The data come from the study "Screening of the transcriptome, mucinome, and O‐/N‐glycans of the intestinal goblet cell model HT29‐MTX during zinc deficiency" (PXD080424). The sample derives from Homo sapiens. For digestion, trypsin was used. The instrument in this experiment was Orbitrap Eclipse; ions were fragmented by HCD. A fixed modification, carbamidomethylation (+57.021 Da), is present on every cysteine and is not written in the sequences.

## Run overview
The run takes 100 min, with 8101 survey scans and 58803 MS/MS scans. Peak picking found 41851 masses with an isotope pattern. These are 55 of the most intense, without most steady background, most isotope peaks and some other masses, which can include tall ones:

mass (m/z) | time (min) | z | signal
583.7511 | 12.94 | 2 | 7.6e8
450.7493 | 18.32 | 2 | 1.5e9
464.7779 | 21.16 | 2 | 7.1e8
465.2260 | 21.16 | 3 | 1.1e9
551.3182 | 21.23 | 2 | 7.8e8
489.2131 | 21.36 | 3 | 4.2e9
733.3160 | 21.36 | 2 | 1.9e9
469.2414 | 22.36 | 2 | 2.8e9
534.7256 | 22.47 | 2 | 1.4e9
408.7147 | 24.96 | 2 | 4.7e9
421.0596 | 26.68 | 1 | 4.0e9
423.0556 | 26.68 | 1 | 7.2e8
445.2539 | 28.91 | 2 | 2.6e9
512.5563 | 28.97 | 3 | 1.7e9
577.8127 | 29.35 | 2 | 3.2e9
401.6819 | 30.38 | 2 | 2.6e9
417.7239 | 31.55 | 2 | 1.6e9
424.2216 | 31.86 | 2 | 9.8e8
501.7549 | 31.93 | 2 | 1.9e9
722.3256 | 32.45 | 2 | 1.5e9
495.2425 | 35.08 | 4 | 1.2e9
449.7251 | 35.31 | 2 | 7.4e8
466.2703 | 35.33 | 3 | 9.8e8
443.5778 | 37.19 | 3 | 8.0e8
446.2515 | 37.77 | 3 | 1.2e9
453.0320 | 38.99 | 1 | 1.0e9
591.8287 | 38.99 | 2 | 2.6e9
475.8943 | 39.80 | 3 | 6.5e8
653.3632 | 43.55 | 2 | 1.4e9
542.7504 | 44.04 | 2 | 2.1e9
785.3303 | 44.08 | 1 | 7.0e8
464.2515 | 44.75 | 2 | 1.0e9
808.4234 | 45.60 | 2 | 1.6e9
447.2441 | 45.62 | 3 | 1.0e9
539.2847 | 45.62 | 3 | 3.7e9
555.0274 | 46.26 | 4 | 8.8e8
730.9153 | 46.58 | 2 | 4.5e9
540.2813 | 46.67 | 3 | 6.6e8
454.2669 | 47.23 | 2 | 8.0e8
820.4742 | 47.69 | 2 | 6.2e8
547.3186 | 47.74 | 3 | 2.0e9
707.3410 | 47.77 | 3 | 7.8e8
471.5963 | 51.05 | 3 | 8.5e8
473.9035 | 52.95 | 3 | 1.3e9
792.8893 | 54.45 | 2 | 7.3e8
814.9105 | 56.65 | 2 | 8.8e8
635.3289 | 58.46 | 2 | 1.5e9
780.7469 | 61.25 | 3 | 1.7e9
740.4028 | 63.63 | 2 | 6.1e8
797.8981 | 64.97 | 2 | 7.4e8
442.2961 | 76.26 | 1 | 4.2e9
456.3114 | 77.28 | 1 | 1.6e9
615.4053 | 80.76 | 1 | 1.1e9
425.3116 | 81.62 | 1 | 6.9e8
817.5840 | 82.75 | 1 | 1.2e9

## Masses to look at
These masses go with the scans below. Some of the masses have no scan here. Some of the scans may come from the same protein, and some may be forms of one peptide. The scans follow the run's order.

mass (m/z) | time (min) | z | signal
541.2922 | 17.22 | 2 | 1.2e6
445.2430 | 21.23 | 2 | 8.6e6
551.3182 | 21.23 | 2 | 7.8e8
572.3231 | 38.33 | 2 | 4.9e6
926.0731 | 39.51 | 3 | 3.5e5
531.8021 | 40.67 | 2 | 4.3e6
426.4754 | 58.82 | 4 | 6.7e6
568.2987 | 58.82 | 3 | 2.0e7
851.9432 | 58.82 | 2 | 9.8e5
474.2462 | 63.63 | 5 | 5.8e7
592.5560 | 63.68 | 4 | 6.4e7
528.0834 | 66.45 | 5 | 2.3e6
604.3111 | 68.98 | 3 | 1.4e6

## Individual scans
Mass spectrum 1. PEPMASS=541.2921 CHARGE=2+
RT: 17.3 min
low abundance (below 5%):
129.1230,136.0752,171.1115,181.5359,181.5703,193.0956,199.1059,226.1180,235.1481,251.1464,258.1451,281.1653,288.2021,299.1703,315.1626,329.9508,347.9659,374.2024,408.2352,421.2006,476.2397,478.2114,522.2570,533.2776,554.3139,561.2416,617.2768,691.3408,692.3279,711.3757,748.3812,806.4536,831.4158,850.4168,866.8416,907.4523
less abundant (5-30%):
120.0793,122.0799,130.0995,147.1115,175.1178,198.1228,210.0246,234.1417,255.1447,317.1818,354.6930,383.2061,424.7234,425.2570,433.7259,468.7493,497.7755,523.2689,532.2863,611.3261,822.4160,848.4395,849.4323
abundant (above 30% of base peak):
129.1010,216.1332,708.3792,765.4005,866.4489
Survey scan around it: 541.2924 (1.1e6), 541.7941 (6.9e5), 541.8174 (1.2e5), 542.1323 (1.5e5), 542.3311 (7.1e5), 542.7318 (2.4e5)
Identified fragments:
y1	175.1178
b2-H2O	198.1228
b2-NH3	199.1059
b2	216.1332
y2	288.2021
b3-H2O	299.1703
b3	317.1818
y6^2	354.6930
b4	374.2024
y7^2	383.2061
y3-NH3	408.2352
y8-H2O^2	424.7234
y3	425.2570
y8^2	433.7259
y9^2	497.7755
precursor-H2O^2	532.2863
y4	554.3139
y5	611.3261
y6-NH3	691.3408
y6	708.3792
y7-NH3	748.3812
y7	765.4005
y8-H2O	848.4395
y8-NH3	849.4323
y8	866.4489
b9	907.4523
First choice: SKTGPGEHLR
Match confidence: almost certain
Source protein: Thrombospondin-4 (THBS4, P35443)

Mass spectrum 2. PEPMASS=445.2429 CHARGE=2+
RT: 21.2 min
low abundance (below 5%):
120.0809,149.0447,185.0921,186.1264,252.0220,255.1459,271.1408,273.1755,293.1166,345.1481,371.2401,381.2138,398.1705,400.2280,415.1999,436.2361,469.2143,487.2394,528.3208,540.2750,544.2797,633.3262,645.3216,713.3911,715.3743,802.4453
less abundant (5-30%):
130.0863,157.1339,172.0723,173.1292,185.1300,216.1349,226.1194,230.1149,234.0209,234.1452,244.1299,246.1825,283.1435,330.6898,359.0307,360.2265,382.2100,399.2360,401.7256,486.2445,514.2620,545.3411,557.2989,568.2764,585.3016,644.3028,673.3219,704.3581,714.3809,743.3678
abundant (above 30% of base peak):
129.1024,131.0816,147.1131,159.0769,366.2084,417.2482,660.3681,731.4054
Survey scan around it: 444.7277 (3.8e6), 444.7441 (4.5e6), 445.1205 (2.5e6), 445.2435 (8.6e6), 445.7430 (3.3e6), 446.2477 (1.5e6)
Identified fragments:
y1-H2O	129.1024
y1-NH3	130.0863
a2	131.0816
y1	147.1131
b2	159.0769
GN internal	172.0723
KG internal	186.1264
DK-CO internal	216.1349
b3	230.1149
DK internal	244.1299
y2	246.1825
GNV internal	271.1408
y5^2	273.1755
y6^2	330.6898
y3	360.2265
y7^2	366.2084
y4-H2O	399.2360
y8^2	401.7256
y4	417.2482
precursor-H2O^2	436.2361
y5-NH3	528.3208
y5	545.3411
b7	644.3028
y6	660.3681
y7-H2O	713.3911
y7-NH3	714.3809
a8	715.3743
y7	731.4054
b8	743.3678
y8	802.4453
First choice: SAADKGNVK
Match confidence: almost certain
Source protein: Hemoglobin subunit alpha (HBA, P01966, Bos taurus) (or a close relative), a common contaminant

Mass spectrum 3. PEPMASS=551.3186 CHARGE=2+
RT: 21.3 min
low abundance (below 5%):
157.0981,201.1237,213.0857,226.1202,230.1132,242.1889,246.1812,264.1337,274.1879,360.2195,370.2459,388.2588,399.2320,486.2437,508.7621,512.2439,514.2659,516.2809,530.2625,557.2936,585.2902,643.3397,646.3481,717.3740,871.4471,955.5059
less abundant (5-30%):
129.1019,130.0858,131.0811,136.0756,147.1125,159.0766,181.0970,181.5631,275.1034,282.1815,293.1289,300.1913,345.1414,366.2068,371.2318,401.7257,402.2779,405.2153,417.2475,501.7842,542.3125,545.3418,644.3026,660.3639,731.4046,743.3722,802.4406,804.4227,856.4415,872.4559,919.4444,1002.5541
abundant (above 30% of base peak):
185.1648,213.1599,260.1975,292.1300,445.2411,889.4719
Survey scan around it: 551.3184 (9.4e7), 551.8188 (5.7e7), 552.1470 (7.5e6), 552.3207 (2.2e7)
Against scan 2, the neutral mass is about 212.15 Da heavier. The two peak together, so the shorter may have broken off the longer in the ion source. Shared peaks include that scan's y3, y4, y5, y6, y7, y7^2, y8 and y8^2. Shifted by that mass: that scan's b2 to 371.2318 (b4 here), b7 to 856.4415 (b9 here), b8 to 955.5059 (b10 here).
Identified fragments:
y1-H2O	129.1019
y1-NH3	130.0858
SA-CO internal	131.0811
y1	147.1125
SA internal	159.0766
a2	185.1648
LS internal	201.1237
b2	213.1599
SAA internal	230.1132
y2	246.1812
b3-H2O	282.1815
b3	300.1913
SAAD internal	345.1414
y3	360.2195
y7^2	366.2068
b4	371.2318
y4-H2O	399.2320
y8^2	401.7257
y4	417.2475
y9^2	445.2411
y10^2	501.7842
precursor-H2O^2	542.3125
y5	545.3418
b6	557.2936
y6-NH3	643.3397
y6	660.3639
y7	731.4046
y8	802.4406
b9	856.4415
y9-NH3	872.4559
y9	889.4719
b10	955.5059
y10	1002.5541
First choice: VLSAADKGNVK
Match confidence: almost certain
Source protein: Hemoglobin subunit alpha (HBA, P01966, Bos taurus) (or a close relative), a common contaminant

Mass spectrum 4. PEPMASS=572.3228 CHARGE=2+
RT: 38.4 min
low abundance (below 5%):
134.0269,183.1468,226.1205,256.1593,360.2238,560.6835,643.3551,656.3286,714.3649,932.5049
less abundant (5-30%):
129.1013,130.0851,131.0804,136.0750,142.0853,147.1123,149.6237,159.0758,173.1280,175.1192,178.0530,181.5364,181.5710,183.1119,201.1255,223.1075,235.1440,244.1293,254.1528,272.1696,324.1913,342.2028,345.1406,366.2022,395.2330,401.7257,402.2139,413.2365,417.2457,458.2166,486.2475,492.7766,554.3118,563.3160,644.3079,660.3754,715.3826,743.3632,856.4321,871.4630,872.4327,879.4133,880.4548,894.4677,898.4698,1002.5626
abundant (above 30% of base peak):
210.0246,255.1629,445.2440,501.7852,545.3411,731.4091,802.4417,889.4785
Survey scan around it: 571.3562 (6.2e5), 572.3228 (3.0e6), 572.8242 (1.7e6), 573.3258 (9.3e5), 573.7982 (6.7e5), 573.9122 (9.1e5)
Compared with scan 3, this peptide measures about 42.01 Da heavier. Recurring here: scan 3's y7, y7^2, y8, y8^2, y9, y9^2, y10 and y10^2. Shifted by that mass: scan 3's b3 to 342.2028, b4 to 413.2365, b9 to 898.4698.
Identified fragments:
y1-H2O	129.1013
y1-NH3	130.0851
SA-CO internal	131.0804
b1	142.0853
y1	147.1123
SA internal	159.0758
LS-CO internal	173.1280
LS-H2O internal	183.1119
LS internal	201.1255
DK internal	244.1293
b3-H2O	324.1913
b3	342.2028
SAAD internal	345.1406
y3	360.2238
y7^2	366.2022
b4-H2O	395.2330
y8^2	401.7257
b4	413.2365
y4	417.2457
y9^2	445.2440
y10-H2O^2	492.7766
y10^2	501.7852
y5	545.3411
precursor-H2O^2	563.3160
y6	660.3754
y7-NH3	714.3649
y7	731.4091
y8	802.4417
y9-H2O	871.4630
y9-NH3	872.4327
b9-H2O	880.4548
y9	889.4785
b9	898.4698
y10	1002.5626
First choice: [Acetyl]-VLSAADKGNVK
Match confidence: almost certain
Source protein: Hemoglobin subunit alpha (HBA, P01966, Bos taurus) (or a close relative), a common contaminant

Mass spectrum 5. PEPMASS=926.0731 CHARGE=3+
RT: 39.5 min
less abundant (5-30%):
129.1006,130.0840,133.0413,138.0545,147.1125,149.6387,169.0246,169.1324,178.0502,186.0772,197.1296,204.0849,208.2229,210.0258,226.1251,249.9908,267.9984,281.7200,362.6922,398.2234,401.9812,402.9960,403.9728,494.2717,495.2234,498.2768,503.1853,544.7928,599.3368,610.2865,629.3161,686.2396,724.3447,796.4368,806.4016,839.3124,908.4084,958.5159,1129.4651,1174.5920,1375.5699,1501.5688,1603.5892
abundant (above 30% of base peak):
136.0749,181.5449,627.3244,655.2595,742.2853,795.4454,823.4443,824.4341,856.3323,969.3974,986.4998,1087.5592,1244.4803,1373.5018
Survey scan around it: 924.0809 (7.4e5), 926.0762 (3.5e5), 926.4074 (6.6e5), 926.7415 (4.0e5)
Identified fragments:
y1-NH3	130.0840
Y immonium	136.0749
y1	147.1125
PV-CO internal	169.1324
PV internal	197.1296
b7^2	362.6922
y4	495.2234
b5	498.2768
b6-NH3	610.2865
b6	627.3244
b12-H2O^2	629.3161
y5	655.2595
y6	742.2853
a8	795.4454
b8-NH3	806.4016
b8	823.4443
y7-NH3	839.3124
y7	856.3323
a9	958.5159
y8	969.3974
b9	986.4998
b10	1087.5592
y9	1129.4651
b11	1174.5920
y10	1244.4803
y11	1373.5018
y12	1501.5688
First choice: GIRGNEPVYTSTQEDCINSCCSTK
Match confidence: almost certain
Source protein: MANSC domain-containing protein 1 (MANSC1, Q9H8J5)

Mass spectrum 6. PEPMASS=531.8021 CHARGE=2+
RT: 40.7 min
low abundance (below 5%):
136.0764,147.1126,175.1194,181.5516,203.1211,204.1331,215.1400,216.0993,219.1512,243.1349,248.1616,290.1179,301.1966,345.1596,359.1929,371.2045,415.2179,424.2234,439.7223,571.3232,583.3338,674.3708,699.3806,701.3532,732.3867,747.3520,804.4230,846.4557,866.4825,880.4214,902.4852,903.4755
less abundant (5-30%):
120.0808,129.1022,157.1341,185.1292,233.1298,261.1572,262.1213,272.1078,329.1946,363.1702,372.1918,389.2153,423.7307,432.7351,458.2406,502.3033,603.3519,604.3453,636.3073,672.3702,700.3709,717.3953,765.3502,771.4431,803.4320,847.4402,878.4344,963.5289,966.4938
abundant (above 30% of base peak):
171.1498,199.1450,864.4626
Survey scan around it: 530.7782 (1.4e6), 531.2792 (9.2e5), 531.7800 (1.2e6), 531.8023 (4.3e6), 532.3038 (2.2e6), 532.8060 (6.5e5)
Identified fragments:
F immonium	120.0808
y1-H2O	129.1022
y1	147.1126
a2	171.1498
b2	199.1450
y2	204.1331
TL internal	215.1400
NT internal	216.0993
y5-NH3^2	243.1349
y3	261.1572
FN internal	262.1213
FNT-H2O internal	345.1596
y7^2	359.1929
FNT internal	363.1702
y4-H2O	371.2045
y4-NH3	372.1918
y4	389.2153
y8-H2O^2	423.7307
y8-NH3^2	424.2234
y8^2	432.7351
y5	502.3033
y6	603.3519
y7-H2O	699.3806
y7-NH3	700.3709
y7	717.3953
y8-H2O	846.4557
y8-NH3	847.4402
y8	864.4626
y9	963.5289
First choice: VVFNTLQGGK
Match confidence: almost certain
Source protein: Galectin-4 (LGALS4, P56470)

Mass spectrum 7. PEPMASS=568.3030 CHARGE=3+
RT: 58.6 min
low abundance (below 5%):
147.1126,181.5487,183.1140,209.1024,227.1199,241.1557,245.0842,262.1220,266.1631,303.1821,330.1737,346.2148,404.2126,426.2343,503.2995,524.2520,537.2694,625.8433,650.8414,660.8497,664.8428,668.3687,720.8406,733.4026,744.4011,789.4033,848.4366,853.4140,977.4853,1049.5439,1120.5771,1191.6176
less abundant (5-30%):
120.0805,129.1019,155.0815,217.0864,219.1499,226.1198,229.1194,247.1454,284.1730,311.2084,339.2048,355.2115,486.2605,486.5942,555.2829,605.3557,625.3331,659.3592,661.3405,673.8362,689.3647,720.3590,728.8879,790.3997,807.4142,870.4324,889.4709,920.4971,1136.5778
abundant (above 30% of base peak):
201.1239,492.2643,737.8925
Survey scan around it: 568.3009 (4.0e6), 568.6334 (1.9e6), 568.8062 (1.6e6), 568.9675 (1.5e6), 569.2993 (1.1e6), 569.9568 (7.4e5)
Identified fragments:
y1-H2O	129.1019
y1	147.1126
PG internal	155.0815
a2	201.1239
HA internal	209.1024
PGA internal	226.1198
b2	229.1194
y2-H2O	266.1631
y2	284.1730
y5^2	303.1821
LPGA internal	339.2048
y3	355.2115
y7^2	404.2126
PGALS internal	426.2343
y4	492.2643
PGALSE internal	555.2829
y5	605.3557
y11^2	625.3331
y12^2	660.8497
y13^2	689.3647
y14-H2O^2	728.8879
y14^2	737.8925
y7-H2O	789.4033
y7	807.4142
y8	920.4971
y9	1049.5439
y10	1136.5778
First choice: DLPGALSELSDLHAHK
Match confidence: highly likely
Source protein: Hemoglobin subunit alpha (HBA, P01966, Bos taurus) (or a close relative), a common contaminant

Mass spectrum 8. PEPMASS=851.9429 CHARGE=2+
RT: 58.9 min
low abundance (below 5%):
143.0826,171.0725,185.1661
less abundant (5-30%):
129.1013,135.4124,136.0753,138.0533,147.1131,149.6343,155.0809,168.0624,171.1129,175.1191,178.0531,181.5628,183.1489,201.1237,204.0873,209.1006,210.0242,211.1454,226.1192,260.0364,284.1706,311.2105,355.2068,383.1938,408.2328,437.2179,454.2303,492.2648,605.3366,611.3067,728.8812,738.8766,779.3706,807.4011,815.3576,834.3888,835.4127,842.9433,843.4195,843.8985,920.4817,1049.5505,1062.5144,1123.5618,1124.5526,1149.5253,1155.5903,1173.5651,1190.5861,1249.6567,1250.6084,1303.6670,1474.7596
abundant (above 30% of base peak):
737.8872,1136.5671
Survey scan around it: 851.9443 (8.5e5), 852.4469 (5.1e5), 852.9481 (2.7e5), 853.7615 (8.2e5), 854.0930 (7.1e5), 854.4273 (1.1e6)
The same neutral mass as scan 7, at another charge and at about the same time. Shared peaks include scan 7's y2, y3, y4, y7, y8, y9, y10 and y14^2.
Identified fragments:
y1-H2O	129.1013
y1	147.1131
PG internal	155.0809
LP-CO internal	183.1489
a2	201.1237
LP internal	211.1454
PGA internal	226.1192
y2	284.1706
y3	355.2068
b4	383.1938
b5	454.2303
y4	492.2648
y14-H2O^2	728.8812
y14^2	737.8872
y7	807.4011
precursor-H2O^2	842.9433
precursor-NH3^2	843.4195
y8	920.4817
y9	1049.5505
y10	1136.5671
y11	1249.6567
y12-NH3	1303.6670
y14	1474.7596
First choice: DLPGALSELSDLHAHK
Match confidence: almost certain
Source protein: Hemoglobin subunit alpha (HBA, P01966, Bos taurus) (or a close relative), a common contaminant

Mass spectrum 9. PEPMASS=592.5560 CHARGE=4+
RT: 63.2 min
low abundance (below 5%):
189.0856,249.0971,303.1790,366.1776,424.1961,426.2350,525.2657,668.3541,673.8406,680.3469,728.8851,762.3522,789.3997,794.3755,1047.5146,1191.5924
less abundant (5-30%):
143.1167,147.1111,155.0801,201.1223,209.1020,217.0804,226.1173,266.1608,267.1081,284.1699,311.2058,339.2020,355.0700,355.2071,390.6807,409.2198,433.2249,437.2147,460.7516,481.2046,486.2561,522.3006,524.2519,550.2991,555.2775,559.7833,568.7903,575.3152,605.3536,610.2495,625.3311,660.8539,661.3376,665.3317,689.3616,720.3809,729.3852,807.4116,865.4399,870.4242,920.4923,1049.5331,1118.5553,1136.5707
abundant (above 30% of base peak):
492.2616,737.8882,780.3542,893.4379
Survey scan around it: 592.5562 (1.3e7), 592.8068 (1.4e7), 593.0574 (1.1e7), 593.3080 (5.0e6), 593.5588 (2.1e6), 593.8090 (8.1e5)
Relative to scan 7, this peptide measures about 664.31 Da heavier. Recurring here: scan 7's y7, y8, y9, y10, y11^2, y12^2, y13^2 and y14^2. Moved by the same mass: that scan's b2 to 893.4379 (b8 here).
Identified fragments:
a2	143.1167
y1	147.1111
PG internal	155.0801
SE-CO internal	189.0856
LS internal	201.1223
HA internal	209.1020
SE internal	217.0804
PGA internal	226.1173
EH-H2O internal	249.0971
y2-H2O	266.1608
EH internal	267.1081
y2	284.1699
y5^2	303.1790
LPGA internal	339.2020
y3	355.2071
VEH internal	366.1776
b7^2	390.6807
a4	409.2198
PGALS internal	426.2350
b4	437.2147
y8^2	460.7516
HLDD internal	481.2046
y4	492.2616
a5	522.3006
b10^2	524.2519
y9^2	525.2657
b5	550.2991
PGALSE internal	555.2775
b11^2	559.7833
y10^2	568.7903
y5	605.3536
y11^2	625.3311
y12^2	660.8539
b6	665.3317
y13-H2O^2	680.3469
y13^2	689.3616
y6	720.3809
y14-H2O^2	728.8851
y14-NH3^2	729.3852
y14^2	737.8882
b7-H2O	762.3522
b7	780.3542
y7-H2O	789.3997
y7	807.4116
a8	865.4399
b8	893.4379
y8	920.4923
b10	1047.5146
y9	1049.5331
b11	1118.5553
y10	1136.5707
First choice: AVEHLDDLPGALSELSDLHAHK
Match confidence: almost certain
Source protein: Hemoglobin subunit alpha (HBA, P01966, Bos taurus) (or a close relative), a common contaminant

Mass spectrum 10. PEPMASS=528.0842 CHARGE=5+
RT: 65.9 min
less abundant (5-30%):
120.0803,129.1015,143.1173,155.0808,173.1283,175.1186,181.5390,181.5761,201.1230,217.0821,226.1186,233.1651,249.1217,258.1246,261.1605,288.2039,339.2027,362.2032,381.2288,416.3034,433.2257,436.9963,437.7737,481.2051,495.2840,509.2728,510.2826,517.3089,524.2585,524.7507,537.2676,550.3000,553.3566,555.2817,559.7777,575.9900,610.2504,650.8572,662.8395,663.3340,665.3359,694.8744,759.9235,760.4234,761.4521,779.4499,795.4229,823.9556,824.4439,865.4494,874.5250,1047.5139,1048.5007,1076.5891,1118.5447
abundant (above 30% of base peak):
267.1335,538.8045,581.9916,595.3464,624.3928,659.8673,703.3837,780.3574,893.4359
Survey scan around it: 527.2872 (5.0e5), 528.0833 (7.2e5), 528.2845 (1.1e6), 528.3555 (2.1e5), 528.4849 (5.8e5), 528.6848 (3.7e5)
Against scan 9, the neutral mass is about 269.19 Da heavier. Shared peaks include scan 9's b5, b6, b7, b8, b10, b10^2, b11 and b11^2. Shifted by that mass: scan 9's y1 to 416.3034 (y3 here), y2 to 553.3566 (y4 here), y3 to 624.3928 (y5 here), y4 to 761.4521 (y6 here), y5 to 874.5250 (y7 here).
Identified fragments:
a2	143.1173
PG internal	155.0808
LS-CO internal	173.1283
y1	175.1186
LS internal	201.1230
SE internal	217.0821
PGA internal	226.1186
y2	288.2039
LPGA internal	339.2027
y6^2	381.2288
y3	416.3034
y7^2	437.7737
HLDD internal	481.2051
y8^2	495.2840
b10^2	524.2585
y9^2	538.8045
b5	550.3000
y4	553.3566
PGALSE internal	555.2817
b11^2	559.7777
y16^3	581.9916
y10^2	595.3464
y5	624.3928
y11-H2O^2	650.8572
y11^2	659.8673
b6	665.3359
y12-NH3^2	694.8744
y12^2	703.3837
y13^2	759.9235
y13^2 M+1	760.4234
y6	761.4521
b7	780.3574
y15^2	823.9556
y7	874.5250
b8	893.4359
b10	1047.5139
y9	1076.5891
b11	1118.5447
First choice: AVEHLDDLPGALSELSDLHAHKLR
Match confidence: almost certain
Source protein: Hemoglobin subunit alpha (HBA, P01966, Bos taurus) (or a close relative), a common contaminant

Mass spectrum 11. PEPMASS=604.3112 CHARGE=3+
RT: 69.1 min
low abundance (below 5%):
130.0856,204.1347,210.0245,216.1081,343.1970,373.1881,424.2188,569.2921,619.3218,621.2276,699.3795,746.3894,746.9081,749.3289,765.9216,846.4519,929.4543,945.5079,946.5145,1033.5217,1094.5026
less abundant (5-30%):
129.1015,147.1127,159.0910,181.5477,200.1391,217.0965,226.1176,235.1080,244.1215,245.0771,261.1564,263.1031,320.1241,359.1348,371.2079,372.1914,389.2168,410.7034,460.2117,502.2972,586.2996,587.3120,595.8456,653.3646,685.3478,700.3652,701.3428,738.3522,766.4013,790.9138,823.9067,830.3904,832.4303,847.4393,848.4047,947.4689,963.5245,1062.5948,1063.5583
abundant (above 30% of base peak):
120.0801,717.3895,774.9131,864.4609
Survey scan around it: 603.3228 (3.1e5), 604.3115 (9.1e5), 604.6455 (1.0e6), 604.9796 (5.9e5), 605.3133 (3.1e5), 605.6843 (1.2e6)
Against scan 6, the neutral mass is about 748.32 Da heavier. Shared peaks include that scan's y1, y2, y3, y4, y5, y7, y8 and y9. Shifted by that mass: that scan's b2 to 947.4689 (b8 here).
Identified fragments:
F immonium	120.0801
y1-H2O	129.1015
y1-NH3	130.0856
y1	147.1127
W immonium	159.0910
y2	204.1347
a2	235.1080
y3	261.1564
b2	263.1031
b3	320.1241
DKV internal	343.1970
DGW internal	359.1348
y4-NH3	372.1914
y4	389.2168
y8-NH3^2	424.2188
y5	502.2972
y11^2	595.8456
b5	621.2276
y12^2	653.3646
y7-H2O	699.3795
y7-NH3	700.3652
y7	717.3895
y13^2	746.3894
b6	749.3289
y14-H2O^2	765.9216
y14-NH3^2	766.4013
y14^2	774.9131
b15-H2O^2	823.9067
b7-H2O	830.3904
y15^2	832.4303
y8-H2O	846.4519
y8-NH3	847.4393
b7	848.4047
y8	864.4609
b8-H2O	929.4543
y9-H2O	945.5079
y9-NH3	946.5145
b8	947.4689
y9	963.5245
y10	1062.5948
First choice: FDGWDKVVFNTLQGGK
Match confidence: almost certain
Source protein: Galectin-4 (LGALS4, P56470)

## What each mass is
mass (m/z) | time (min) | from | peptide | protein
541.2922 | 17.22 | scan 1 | SKTGPGEHLR | THBS4
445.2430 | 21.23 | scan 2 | SAADKGNVK | HBA of Bos taurus (or a close relative), a contaminant
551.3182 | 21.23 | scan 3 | VLSAADKGNVK | HBA of Bos taurus (or a close relative), a contaminant
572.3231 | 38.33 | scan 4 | [Acetyl]-VLSAADKGNVK | HBA of Bos taurus (or a close relative), a contaminant
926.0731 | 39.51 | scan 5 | GIRGNEPVYTSTQEDCINSCCSTK | MANSC1
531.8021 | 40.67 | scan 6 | VVFNTLQGGK | LGALS4
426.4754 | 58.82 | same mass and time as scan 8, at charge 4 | DLPGALSELSDLHAHK | HBA of Bos taurus (or a close relative), a contaminant
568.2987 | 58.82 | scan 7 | DLPGALSELSDLHAHK | HBA of Bos taurus (or a close relative), a contaminant
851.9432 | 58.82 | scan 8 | DLPGALSELSDLHAHK | HBA of Bos taurus (or a close relative), a contaminant
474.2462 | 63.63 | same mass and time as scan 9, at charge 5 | AVEHLDDLPGALSELSDLHAHK | HBA of Bos taurus (or a close relative), a contaminant
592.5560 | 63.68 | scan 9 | AVEHLDDLPGALSELSDLHAHK | HBA of Bos taurus (or a close relative), a contaminant
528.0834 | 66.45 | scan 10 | AVEHLDDLPGALSELSDLHAHKLR | HBA of Bos taurus (or a close relative), a contaminant
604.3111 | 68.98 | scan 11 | FDGWDKVVFNTLQGGK | LGALS4

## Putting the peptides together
- Scans 2, 3, 4, 7, 8, 9 and 10: 5 peptides of Hemoglobin subunit alpha (HBA, P01966, Bos taurus), a common contaminant. These scans cover residues 2-12 and 70-93 of its 142 residues.
- Scans 6 and 11: 2 peptides of Galectin-4 (LGALS4, P56470). These scans cover residues 68-83 of its 323 residues.